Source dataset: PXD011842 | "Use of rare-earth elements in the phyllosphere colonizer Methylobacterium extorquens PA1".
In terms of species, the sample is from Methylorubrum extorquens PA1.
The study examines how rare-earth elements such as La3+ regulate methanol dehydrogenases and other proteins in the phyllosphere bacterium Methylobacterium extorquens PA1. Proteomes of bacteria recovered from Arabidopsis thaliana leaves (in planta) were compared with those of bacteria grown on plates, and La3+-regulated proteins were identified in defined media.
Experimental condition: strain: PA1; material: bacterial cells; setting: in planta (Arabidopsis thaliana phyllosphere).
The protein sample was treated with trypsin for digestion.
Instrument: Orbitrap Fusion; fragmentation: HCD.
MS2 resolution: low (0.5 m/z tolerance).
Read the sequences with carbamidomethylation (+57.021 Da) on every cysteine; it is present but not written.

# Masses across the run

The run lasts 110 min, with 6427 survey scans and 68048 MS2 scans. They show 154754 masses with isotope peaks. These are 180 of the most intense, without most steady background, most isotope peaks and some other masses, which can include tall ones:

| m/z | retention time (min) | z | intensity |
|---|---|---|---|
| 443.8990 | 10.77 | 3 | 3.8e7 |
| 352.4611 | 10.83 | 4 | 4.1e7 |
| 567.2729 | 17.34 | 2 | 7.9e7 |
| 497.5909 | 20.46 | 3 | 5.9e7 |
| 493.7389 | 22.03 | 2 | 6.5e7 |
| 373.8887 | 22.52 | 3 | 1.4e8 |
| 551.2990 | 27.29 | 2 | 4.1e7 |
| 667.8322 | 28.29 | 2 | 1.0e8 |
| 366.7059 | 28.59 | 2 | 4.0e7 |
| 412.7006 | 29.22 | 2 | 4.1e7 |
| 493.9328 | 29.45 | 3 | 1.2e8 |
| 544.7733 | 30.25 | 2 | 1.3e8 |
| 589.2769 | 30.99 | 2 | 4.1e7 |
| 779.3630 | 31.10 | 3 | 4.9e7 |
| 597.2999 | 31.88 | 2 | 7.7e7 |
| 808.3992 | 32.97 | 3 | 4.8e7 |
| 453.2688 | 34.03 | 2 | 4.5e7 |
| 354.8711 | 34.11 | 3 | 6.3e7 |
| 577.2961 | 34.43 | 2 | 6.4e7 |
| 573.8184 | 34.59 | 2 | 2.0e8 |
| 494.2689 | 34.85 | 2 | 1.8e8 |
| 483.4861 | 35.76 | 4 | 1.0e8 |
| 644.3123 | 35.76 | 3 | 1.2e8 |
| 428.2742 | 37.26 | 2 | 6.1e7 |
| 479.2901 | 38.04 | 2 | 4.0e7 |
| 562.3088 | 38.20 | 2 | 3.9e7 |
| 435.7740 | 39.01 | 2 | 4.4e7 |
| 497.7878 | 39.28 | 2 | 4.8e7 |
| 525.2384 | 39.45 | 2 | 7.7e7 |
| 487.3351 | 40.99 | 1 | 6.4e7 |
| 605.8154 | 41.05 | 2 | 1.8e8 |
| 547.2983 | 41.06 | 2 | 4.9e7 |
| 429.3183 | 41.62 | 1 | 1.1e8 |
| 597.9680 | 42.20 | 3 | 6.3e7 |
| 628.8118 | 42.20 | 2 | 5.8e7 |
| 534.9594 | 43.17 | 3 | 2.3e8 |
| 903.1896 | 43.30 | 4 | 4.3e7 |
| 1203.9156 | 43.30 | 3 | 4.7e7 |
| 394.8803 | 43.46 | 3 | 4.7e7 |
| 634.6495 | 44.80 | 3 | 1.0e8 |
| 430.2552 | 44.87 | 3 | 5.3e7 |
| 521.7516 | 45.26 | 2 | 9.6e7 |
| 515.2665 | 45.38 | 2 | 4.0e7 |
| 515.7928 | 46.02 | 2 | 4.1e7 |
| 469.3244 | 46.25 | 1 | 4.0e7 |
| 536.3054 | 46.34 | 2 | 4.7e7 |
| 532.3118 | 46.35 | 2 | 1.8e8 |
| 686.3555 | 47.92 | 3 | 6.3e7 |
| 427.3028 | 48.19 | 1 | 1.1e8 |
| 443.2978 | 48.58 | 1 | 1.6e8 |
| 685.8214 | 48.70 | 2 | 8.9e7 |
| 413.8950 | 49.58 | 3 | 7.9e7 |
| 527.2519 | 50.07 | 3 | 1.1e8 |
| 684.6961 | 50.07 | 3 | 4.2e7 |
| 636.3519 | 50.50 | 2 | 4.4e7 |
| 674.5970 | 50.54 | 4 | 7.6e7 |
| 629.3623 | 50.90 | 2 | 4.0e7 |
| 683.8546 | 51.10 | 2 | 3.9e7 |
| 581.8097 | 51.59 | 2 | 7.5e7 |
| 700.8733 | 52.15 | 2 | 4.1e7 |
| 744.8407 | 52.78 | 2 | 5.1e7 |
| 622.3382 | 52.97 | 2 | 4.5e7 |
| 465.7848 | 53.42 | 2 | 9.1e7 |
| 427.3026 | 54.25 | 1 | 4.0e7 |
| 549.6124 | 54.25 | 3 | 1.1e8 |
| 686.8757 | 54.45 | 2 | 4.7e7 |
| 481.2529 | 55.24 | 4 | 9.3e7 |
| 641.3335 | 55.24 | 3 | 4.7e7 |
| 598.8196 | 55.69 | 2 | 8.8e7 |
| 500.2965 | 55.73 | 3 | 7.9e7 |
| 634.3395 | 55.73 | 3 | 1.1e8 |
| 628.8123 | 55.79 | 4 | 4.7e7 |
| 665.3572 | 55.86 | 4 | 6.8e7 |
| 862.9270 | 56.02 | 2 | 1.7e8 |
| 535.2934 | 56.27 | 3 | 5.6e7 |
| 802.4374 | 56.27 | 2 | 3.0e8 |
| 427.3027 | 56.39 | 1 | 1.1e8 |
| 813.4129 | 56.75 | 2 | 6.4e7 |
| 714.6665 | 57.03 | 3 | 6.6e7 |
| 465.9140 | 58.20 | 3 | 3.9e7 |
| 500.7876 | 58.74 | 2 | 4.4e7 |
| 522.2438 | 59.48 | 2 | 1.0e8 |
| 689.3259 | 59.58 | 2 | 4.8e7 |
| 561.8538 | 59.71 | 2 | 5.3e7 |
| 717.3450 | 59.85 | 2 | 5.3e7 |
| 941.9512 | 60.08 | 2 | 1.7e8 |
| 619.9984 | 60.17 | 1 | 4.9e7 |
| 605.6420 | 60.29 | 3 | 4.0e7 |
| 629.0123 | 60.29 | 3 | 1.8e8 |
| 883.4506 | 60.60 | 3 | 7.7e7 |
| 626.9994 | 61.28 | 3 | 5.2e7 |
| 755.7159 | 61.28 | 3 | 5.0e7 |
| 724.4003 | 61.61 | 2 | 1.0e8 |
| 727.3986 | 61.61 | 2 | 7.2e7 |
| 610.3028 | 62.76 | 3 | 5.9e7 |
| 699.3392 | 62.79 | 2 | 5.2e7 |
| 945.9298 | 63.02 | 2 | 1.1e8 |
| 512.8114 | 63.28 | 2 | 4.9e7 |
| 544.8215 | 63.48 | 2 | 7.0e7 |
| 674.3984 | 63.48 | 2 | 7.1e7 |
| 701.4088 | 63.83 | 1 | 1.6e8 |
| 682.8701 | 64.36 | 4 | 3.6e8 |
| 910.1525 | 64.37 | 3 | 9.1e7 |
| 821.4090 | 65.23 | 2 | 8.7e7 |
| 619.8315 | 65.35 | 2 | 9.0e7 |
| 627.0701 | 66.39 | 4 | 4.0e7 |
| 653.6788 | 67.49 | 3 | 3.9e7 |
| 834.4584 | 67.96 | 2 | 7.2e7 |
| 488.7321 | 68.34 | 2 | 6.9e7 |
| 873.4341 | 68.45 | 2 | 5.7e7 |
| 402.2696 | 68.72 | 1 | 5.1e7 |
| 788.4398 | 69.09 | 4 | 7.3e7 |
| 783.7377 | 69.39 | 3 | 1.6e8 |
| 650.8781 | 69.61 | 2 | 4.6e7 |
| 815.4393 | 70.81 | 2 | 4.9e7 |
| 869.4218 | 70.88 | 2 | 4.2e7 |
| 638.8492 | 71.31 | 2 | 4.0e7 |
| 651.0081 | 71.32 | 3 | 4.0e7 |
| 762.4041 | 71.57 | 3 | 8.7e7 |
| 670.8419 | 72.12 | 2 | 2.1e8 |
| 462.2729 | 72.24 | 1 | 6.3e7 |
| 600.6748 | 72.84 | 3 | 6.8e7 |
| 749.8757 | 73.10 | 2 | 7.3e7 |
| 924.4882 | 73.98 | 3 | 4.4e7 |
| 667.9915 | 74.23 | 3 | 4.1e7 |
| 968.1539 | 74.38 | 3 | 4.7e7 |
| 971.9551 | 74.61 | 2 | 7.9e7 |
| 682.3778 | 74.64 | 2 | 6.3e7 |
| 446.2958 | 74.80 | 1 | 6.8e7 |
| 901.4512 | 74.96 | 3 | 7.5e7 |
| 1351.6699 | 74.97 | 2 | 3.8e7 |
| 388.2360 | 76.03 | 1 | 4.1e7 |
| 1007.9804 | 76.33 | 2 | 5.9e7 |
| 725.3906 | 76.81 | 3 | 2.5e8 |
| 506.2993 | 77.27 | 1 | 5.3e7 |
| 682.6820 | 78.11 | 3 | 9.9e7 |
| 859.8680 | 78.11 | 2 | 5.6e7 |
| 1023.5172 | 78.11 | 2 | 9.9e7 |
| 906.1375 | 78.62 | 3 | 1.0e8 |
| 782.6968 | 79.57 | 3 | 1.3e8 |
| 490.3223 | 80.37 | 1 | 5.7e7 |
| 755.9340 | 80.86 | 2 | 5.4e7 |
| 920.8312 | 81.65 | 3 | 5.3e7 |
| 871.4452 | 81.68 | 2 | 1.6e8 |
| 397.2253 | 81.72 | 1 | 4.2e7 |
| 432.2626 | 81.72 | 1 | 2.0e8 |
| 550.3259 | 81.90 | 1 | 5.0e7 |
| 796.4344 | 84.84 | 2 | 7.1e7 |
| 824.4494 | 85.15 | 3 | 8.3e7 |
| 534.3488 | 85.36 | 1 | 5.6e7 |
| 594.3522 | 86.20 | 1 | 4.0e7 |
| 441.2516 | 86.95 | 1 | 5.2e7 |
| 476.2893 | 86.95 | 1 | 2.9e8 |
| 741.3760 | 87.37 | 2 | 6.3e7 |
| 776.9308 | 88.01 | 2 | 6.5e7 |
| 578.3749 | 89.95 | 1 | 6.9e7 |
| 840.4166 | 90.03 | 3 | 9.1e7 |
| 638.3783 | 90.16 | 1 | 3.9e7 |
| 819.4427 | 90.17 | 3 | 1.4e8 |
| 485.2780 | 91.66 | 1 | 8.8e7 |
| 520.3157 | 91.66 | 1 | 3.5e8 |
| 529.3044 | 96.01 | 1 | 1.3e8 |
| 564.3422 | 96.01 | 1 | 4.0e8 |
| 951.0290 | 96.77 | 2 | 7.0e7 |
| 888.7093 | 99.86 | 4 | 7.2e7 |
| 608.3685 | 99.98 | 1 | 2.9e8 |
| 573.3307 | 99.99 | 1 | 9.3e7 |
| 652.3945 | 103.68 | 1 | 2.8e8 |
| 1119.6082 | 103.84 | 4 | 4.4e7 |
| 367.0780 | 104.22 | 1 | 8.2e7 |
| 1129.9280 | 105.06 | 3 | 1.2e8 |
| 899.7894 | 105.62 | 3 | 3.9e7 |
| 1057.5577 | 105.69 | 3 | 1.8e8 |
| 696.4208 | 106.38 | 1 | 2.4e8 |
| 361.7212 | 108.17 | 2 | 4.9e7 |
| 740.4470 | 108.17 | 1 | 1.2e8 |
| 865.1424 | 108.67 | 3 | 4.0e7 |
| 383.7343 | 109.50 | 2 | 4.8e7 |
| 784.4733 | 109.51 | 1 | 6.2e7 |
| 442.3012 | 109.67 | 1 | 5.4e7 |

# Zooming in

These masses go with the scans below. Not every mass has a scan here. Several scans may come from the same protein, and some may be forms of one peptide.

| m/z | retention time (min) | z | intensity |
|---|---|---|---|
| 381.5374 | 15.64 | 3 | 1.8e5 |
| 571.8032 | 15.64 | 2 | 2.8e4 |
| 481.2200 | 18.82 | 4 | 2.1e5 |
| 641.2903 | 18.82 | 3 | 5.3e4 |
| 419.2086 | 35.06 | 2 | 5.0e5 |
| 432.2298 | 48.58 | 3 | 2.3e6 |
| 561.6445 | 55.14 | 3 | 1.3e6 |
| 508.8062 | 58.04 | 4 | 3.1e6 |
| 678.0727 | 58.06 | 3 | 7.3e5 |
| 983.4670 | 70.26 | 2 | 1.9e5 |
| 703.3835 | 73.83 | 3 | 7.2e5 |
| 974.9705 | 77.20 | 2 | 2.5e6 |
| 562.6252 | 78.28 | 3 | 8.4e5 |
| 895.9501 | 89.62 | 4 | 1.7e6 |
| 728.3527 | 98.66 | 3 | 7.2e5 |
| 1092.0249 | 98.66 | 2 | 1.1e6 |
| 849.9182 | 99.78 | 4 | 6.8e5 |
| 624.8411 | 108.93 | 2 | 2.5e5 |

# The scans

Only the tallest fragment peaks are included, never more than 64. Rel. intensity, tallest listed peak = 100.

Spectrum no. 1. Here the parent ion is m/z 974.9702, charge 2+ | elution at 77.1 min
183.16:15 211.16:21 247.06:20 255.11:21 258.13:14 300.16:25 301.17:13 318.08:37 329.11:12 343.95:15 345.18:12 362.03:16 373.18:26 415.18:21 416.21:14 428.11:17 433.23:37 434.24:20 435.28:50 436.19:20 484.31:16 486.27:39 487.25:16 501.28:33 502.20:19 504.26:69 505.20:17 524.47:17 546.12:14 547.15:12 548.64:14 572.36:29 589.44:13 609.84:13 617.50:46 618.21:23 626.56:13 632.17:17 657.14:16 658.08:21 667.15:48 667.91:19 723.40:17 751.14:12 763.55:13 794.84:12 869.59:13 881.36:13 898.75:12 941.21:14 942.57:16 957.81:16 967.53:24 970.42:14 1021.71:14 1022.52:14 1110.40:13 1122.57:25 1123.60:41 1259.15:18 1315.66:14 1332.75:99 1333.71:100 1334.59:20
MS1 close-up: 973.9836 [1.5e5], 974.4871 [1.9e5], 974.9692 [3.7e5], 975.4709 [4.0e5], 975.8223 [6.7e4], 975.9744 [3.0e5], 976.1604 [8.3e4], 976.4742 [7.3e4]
Marked peaks:
435.28,y3
763.55,y6
1122.57,y9
1332.75,y11
667.15,y11 2+
723.40,y12 2+
318.08,b3
433.23,b4
504.26,b5
617.50,b6
300.16,b3-H2O
415.18,b4-H2O
486.27,b5-H2O
436.19,y3 isotope
487.25,b5-H2O isotope
505.20,b5 isotope
1333.71,y11 isotope
Rank 1: ADMDALPITEETNLPYR
Estimated confidence: firm, 99%
Next best: none in contention

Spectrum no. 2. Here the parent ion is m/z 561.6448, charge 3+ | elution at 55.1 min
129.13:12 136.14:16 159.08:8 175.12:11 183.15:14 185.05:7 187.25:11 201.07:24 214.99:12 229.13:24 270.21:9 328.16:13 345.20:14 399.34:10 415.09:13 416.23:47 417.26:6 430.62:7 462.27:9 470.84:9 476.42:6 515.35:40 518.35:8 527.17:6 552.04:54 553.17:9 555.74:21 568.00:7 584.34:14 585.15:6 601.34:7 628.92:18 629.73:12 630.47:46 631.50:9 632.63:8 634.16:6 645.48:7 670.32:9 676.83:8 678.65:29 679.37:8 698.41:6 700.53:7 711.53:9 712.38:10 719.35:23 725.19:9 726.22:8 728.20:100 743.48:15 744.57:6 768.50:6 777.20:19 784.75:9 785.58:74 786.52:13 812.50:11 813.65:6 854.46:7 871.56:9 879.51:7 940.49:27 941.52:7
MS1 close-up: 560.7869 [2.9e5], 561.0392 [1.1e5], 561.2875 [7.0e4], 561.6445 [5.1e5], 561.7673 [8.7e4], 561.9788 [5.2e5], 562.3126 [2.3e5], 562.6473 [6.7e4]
Marked peaks:
175.12,y1
345.20,y3
416.23,y4
515.35,y5
630.47,y6
743.48,y7
871.56,y8
628.92,y11 2+
678.65,y12 2+
728.20,y13 2+
785.58,y14 2+
229.13,b2
328.16,b3
812.50,b7
940.49,b8
470.84,b8 2+
698.41,b13 2+
270.21,y2-H2O
854.46,y8-NH3
679.37,b6-H2O
201.07,a2
555.74,prec-H2O 3+
417.26,y4 isotope
631.50,y6 isotope
744.57,y7 isotope
813.65,b7 isotope
941.52,b8 isotope
Rank 1: IDVVRNDQIDVAGIR
Estimated confidence: firm, 99%
Next best: none in contention

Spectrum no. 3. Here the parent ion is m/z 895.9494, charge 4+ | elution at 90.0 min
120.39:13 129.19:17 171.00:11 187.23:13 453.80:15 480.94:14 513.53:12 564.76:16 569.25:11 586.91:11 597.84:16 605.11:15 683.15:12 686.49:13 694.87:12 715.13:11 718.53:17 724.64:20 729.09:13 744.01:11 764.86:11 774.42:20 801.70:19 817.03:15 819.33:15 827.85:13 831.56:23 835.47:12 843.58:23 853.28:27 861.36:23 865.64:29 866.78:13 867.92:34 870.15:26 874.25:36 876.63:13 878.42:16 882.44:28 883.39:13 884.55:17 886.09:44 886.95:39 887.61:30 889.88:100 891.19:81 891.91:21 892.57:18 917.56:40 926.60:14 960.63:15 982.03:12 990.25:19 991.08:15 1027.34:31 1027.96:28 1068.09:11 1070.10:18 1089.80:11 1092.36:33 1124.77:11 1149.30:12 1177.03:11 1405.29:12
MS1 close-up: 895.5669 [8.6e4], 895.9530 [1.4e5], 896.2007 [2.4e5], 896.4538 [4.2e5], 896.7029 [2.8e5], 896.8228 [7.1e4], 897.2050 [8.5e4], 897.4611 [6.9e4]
Marked peaks: none
Rank 1: unidentified

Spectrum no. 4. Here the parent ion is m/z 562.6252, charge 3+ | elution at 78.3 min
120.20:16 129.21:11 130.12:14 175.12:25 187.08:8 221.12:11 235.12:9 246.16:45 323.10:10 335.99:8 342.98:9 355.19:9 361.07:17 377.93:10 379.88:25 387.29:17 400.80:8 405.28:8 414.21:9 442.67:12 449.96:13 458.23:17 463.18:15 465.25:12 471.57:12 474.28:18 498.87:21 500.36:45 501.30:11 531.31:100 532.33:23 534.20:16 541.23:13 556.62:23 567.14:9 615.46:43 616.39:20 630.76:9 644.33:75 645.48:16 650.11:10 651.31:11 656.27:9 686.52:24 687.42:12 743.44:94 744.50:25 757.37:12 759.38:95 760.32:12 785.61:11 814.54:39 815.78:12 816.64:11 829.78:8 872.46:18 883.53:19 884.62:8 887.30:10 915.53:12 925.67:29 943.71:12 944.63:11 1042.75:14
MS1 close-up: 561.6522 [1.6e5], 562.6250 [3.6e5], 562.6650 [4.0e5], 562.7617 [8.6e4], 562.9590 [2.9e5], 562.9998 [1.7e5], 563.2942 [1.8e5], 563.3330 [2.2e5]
Marked peaks:
175.12,y1
387.29,y3
500.36,y4
615.46,y5
686.52,y6
743.44,y7
814.54,y8
1042.75,y10
187.08,b2
458.23,b4
644.33,b5
759.38,b6
872.46,b7
501.30,y4 isotope
616.39,y5 isotope
645.48,b5 isotope
687.42,y6 isotope
744.50,y7 isotope
760.32,b6 isotope
Rank 1: DARDWDLAGADLIVR
Estimated confidence: firm, 99%
Next best: none in contention

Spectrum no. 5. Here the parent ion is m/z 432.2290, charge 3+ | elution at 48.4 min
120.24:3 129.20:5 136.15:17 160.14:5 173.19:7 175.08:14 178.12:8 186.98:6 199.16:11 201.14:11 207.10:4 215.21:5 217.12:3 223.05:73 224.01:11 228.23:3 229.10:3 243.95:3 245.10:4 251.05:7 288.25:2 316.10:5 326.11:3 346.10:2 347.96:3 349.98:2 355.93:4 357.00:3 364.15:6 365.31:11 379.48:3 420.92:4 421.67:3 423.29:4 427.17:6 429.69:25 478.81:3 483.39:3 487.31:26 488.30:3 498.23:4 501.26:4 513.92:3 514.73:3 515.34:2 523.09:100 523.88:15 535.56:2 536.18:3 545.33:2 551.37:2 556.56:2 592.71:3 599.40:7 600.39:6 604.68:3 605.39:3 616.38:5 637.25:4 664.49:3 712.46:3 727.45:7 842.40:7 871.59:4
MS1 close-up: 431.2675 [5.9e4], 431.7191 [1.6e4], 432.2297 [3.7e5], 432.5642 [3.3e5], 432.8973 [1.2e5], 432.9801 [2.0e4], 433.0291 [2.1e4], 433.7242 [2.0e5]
Marked peaks:
175.08,y1
515.34,y4
616.38,y5
365.31,y6 2+
429.69,y7 2+
487.31,y8 2+
523.09,y9 2+
251.05,b2
223.05,a2
136.15,immonium Y
Rank 1: SYADELTALRR
Estimated confidence: firm, 99%
Next best: none in contention

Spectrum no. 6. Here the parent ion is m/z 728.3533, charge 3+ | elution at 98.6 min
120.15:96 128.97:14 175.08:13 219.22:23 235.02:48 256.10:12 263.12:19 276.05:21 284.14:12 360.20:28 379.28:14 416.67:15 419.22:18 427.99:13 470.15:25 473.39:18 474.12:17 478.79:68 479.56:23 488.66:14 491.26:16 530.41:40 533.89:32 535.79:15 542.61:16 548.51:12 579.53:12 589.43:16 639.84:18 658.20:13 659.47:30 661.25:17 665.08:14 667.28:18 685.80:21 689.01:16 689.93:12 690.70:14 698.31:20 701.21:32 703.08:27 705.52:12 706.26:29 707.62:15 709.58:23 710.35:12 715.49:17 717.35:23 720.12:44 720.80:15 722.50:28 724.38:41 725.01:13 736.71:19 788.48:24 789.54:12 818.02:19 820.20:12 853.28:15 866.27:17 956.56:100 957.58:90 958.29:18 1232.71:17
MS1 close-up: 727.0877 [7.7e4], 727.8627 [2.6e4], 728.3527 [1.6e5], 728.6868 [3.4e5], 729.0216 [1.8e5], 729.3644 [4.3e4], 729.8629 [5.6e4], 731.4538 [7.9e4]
Marked peaks:
175.08,y1
473.39,y5
530.41,y6
659.47,y7
788.48,y8
956.56,y10
478.79,y10 2+
263.12,b2
706.26,b7
533.89,y11-H2O 2+
360.20,y4 or b3-H2O
722.50,prec-H2O 3+
120.15,immonium F
789.54,y8 isotope
Rank 1: DFDGTAVFVFQPAEEGLGGAR
Estimated confidence: firm, 99%
Next best: none in contention

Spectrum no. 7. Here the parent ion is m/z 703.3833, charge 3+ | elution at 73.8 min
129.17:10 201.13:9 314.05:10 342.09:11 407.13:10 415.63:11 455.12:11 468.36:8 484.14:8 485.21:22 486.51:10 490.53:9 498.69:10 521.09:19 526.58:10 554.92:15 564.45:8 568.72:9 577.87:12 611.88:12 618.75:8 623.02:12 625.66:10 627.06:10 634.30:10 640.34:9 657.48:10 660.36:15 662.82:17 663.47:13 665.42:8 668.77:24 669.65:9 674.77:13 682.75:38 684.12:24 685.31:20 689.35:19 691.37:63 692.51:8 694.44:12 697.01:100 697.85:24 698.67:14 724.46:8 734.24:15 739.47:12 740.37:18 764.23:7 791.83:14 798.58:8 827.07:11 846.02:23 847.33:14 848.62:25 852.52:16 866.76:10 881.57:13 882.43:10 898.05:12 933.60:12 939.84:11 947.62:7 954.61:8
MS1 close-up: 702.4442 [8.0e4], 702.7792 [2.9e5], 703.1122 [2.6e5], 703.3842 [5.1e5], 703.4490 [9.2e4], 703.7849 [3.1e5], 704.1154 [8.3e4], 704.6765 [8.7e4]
Marked peaks:
791.83,y15 2+
848.62,y16 2+
898.05,y17 2+
954.61,y18 2+
201.13,b2
314.05,b3
568.72,b11 2+
694.44,b7-H2O
Rank 1: AEIVIDAVARPDAIDAELAR
Estimated confidence: firm, 99%
Next best: none in contention

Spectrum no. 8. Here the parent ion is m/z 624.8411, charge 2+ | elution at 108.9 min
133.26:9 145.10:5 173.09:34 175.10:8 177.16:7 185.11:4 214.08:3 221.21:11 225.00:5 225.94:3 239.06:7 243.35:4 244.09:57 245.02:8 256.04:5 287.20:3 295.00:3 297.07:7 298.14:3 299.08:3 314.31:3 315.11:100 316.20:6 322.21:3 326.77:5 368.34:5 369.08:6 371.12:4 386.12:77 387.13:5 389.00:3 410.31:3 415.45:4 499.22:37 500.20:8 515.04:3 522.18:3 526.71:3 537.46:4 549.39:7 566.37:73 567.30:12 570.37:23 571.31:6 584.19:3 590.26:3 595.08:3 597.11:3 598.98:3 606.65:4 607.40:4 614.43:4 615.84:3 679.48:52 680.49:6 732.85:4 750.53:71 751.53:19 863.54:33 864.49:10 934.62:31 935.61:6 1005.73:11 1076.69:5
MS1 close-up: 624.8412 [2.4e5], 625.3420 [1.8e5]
Marked peaks:
175.10,y1
322.21,y2
566.37,y4
679.48,y5
750.53,y6
863.54,y7
934.62,y8
1005.73,y9
1076.69,y10
173.09,b1
244.09,b2
315.11,b3
386.12,b4
499.22,b5
570.37,b6
549.39,y4-NH3
297.07,b3-H2O
145.10,a1
287.20,a3
615.84,prec-H2O 2+
387.13,b4 isotope
500.20,b5 isotope
567.30,y4 isotope
571.31,b6 isotope
680.49,y5 isotope
751.53,y6 isotope
864.49,y7 isotope
935.61,y8 isotope
Rank 1: (carb)-EAAALALPFFR
Estimated confidence: good, 90%
Next best: none in contention

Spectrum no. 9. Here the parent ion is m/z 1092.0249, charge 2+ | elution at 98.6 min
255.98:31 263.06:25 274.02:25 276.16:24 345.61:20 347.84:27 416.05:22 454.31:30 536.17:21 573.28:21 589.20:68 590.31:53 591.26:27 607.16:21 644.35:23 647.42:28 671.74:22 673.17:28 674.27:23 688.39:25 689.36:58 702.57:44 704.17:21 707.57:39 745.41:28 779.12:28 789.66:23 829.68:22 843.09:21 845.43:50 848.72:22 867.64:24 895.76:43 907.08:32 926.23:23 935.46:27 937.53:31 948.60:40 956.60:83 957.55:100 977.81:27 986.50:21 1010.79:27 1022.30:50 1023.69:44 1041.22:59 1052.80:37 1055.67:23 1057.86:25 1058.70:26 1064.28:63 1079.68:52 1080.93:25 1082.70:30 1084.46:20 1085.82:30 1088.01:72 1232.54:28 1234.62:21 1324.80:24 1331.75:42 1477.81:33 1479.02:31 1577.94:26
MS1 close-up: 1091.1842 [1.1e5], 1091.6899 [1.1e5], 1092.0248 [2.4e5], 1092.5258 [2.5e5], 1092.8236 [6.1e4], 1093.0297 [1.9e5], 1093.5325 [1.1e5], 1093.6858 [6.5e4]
Marked peaks:
956.60,y10
1084.46,y11
1477.81,y14
263.06,b2
536.17,b5
607.16,b6
1324.80,b12
589.20,b6-H2O
688.39,b7-H2O
Rank 1: DFDGTAVFVFQPAEEGLGGAR
Estimated confidence: good, 90%
Next best: none in contention

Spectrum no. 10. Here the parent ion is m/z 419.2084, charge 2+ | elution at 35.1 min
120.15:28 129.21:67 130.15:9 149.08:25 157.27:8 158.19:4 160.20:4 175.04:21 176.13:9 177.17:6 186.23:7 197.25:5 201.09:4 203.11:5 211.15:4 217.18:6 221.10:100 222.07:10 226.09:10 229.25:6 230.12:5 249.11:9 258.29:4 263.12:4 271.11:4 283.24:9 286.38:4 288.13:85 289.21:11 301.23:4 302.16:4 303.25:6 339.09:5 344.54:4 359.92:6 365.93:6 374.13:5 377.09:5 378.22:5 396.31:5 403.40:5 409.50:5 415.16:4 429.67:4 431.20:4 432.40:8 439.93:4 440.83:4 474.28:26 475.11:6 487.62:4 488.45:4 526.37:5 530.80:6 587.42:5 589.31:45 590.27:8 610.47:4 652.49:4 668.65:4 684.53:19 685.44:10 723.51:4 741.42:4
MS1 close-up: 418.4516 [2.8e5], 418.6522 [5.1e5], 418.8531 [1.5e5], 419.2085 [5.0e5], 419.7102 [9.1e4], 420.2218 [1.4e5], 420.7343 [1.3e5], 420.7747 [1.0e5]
Marked peaks:
175.04,y1
288.13,y2
474.28,y4
589.31,y5
249.11,b2
271.11,y2-NH3
221.10,a2
120.15,immonium F
475.11,y4 isotope
590.27,y5 isotope
Rank 1: TFDADLR
Estimated confidence: firm, 98%
Next best: none in contention

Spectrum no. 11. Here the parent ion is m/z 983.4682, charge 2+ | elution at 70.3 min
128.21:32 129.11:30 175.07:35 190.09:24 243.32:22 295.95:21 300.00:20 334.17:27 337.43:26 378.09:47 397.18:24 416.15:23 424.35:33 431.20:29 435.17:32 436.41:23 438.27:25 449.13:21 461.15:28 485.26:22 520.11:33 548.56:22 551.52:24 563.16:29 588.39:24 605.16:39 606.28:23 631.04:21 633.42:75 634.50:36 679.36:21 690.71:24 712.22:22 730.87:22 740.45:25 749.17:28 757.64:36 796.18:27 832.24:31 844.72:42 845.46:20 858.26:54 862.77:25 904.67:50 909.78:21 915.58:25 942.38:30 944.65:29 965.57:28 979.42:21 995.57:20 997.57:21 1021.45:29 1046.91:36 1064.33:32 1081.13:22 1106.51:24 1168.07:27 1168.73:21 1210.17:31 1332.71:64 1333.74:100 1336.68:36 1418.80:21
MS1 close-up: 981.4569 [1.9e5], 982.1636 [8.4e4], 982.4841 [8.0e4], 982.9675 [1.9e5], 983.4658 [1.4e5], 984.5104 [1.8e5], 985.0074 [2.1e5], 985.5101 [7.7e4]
Marked peaks:
175.07,y1
435.17,y3
1021.45,y8
1332.71,y11
334.17,b3
449.13,b4
520.11,b5
431.20,b4-H2O
712.22,b7-H2O
Rank 1: ADM(ox)DALPITEETNLPYR via the M+1 peak
Estimated confidence: firm, 99%
Next best: none in contention

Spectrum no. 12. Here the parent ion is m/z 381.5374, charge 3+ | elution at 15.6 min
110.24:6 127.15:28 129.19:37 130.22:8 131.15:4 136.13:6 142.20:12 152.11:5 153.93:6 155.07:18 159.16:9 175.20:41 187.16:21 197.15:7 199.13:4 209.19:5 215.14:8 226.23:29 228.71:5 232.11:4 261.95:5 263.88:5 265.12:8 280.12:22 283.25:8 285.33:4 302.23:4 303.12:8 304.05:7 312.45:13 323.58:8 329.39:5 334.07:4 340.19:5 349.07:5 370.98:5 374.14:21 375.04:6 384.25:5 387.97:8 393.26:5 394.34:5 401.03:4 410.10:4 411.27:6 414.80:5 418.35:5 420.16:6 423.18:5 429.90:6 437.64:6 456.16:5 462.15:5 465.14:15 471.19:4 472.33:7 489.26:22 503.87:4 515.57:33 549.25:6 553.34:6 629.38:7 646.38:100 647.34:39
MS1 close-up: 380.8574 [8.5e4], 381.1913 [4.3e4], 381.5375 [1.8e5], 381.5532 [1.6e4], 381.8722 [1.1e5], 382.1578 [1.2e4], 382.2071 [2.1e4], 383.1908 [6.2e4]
Marked peaks:
175.20,y1
549.25,y4
646.38,y5
323.58,y5 2+
387.97,y6 2+
465.14,y8 2+
515.57,y9 2+
215.14,b2
187.16,a2
647.34,y5 isotope
Rank 1: ITGPKPMQDR
Estimated confidence: firm, 99%
Next best: none in contention

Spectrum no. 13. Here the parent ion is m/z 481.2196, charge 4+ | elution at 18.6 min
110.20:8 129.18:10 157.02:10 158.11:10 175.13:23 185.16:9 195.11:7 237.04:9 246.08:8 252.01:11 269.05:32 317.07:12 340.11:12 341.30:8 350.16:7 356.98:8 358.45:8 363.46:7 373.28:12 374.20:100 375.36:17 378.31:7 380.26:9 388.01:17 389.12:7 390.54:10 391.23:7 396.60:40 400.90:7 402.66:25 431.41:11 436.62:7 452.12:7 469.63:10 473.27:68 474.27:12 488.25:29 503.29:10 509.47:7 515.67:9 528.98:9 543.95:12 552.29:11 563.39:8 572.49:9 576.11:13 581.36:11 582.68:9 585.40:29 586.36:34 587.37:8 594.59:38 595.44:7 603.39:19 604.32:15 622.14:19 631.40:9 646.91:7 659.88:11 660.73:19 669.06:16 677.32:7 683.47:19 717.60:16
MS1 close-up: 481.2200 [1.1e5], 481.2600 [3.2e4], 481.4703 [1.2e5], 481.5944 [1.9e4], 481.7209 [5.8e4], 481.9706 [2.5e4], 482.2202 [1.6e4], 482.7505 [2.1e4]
Marked peaks:
175.13,y1
246.08,y2
317.07,y3
374.20,y4
473.27,y5
586.36,y6
528.98,y10 2+
683.47,y13 2+
269.05,b2
340.11,b3
603.39,b11 2+
158.11,y1-NH3
659.88,b12-H2O 2+
110.20,immonium H
375.36,y4 isotope
474.27,y5 isotope
587.37,y6 isotope
Rank 1: MHACGHDGHTTMLVGAAR
Estimated confidence: firm, 99%
Next best: none in contention

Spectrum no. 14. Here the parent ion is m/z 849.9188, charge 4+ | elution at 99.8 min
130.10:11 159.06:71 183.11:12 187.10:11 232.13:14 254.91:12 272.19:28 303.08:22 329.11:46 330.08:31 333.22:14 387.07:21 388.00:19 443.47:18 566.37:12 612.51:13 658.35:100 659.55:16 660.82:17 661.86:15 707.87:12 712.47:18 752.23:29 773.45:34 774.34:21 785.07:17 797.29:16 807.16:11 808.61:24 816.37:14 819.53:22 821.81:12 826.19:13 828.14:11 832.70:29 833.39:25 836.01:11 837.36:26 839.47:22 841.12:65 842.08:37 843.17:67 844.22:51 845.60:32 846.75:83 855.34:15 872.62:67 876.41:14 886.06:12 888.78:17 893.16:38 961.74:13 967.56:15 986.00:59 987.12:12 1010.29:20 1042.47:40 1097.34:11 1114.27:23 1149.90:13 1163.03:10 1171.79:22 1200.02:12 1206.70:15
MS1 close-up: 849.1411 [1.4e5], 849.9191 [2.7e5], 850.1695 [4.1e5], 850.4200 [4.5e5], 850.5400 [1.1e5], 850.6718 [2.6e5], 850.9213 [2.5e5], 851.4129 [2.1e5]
Marked peaks:
333.22,y3
773.45,y7
872.62,y8
1171.79,y10
837.36,y22 3+
986.00,y26 3+
329.11,b3
836.01,b15 2+
1206.70,b21 2+
967.56,y9-H2O
658.35,y6 or b6
845.60,prec-H2O 4+
159.06,immonium W
774.34,y7 isotope
Rank 1: AAWLSEETSDDPVRLGHDFVWIVDPIDGTR
Estimated confidence: good, 90%
Next best: none in contention

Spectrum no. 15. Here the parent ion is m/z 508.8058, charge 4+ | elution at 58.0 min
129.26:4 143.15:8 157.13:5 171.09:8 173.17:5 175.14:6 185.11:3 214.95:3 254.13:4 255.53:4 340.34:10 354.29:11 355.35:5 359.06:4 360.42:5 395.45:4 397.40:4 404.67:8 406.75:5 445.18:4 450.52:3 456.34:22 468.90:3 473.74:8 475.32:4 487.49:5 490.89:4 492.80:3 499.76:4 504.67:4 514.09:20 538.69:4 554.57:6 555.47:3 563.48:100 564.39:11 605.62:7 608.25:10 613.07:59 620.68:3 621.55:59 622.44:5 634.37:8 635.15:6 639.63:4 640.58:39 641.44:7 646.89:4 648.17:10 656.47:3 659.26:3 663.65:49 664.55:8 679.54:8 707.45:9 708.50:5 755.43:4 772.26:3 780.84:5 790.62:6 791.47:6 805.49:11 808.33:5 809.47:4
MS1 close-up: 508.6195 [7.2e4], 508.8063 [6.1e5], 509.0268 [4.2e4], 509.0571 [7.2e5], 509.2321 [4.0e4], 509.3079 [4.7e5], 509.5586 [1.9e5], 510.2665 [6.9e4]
Marked peaks:
175.14,y1
656.47,y6
755.43,y7
456.34,y8 2+
514.09,y9 2+
563.48,y10 2+
613.07,y11 2+
663.65,y12 2+
621.55,y17 3+
640.58,y18 3+
171.09,b2
608.25,b6
707.45,b7
354.29,b7 2+
808.33,b8
143.15,a2
708.50,b7 isotope
Rank 1: LGPRPSVTVVDRVPSLALR
Estimated confidence: firm, 99%
Next best: none in contention

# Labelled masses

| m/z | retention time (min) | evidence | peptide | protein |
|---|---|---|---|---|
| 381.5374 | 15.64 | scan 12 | ITGPKPMQDR | Putative inositol monophosphatase family protein (A0A2N9AX37) |
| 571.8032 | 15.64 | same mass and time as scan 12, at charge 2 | ITGPKPMQDR | Putative inositol monophosphatase family protein (A0A2N9AX37) |
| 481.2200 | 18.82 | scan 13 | MHACGHDGHTTMLVGAAR | Amidohydrolase (A0AAX3WFU3) |
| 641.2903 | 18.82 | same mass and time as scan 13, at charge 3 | MHACGHDGHTTMLVGAAR | Amidohydrolase (A0AAX3WFU3) |
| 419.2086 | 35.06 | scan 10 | TFDADLR | Amidohydrolase (A0AAX3WFU3) |
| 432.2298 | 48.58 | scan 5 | SYADELTALRR | Amidohydrolase (A0AAX3WFU3) |
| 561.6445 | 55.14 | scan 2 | IDVVRNDQIDVAGIR | Aminodeoxychorismate/anthranilate synthase component II (A0AAX3WH25) |
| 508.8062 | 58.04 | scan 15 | LGPRPSVTVVDRVPSLALR | Putative inositol monophosphatase family protein (A0A2N9AX37) |
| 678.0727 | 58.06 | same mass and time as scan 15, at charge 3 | LGPRPSVTVVDRVPSLALR | Putative inositol monophosphatase family protein (A0A2N9AX37) |
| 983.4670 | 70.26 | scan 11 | ADM(ox)DALPITEETNLPYR via the M+1 peak | Amidohydrolase (A0AAX3WFU3) |
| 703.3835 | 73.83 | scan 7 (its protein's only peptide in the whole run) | AEIVIDAVARPDAIDAELAR | Divergent polysaccharide deacetylase family protein (A0AAX3WPR1) (rests on one peptide) |
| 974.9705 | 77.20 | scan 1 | ADMDALPITEETNLPYR | Amidohydrolase (A0AAX3WFU3) |
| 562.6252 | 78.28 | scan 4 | DARDWDLAGADLIVR | Putative inositol monophosphatase family protein (A0A2N9AX37) |
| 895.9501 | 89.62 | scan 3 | unknown | - |
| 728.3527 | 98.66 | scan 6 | DFDGTAVFVFQPAEEGLGGAR | Amidohydrolase (A0AAX3WFU3) |
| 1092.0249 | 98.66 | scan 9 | DFDGTAVFVFQPAEEGLGGAR | Amidohydrolase (A0AAX3WFU3) |
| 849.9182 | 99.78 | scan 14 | AAWLSEETSDDPVRLGHDFVWIVDPIDGTR | Putative inositol monophosphatase family protein (A0A2N9AX37) |
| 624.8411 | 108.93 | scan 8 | (carb)-EAAALALPFFR | Putative inositol monophosphatase family protein (A0A2N9AX37) |

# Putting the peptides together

- Scans 1, 5, 6, 9, 10, 11 and 13: 5 peptides of Amidohydrolase (KEC54_24150, A0AAX3WFU3, Methylorubrum extorquens). These scans cover residues 9-19, 75-91, 98-115, 122-142 and 259-265 of its 385 residues.
- Scans 4, 8, 12, 14 and 15: 5 peptides of Putative inositol monophosphatase family protein (TK0001_5316, A0A2N9AX37, Methylorubrum extorquens). These scans cover residues 41-51, 91-120, 183-192, 200-218 and 235-249 of its 292 residues.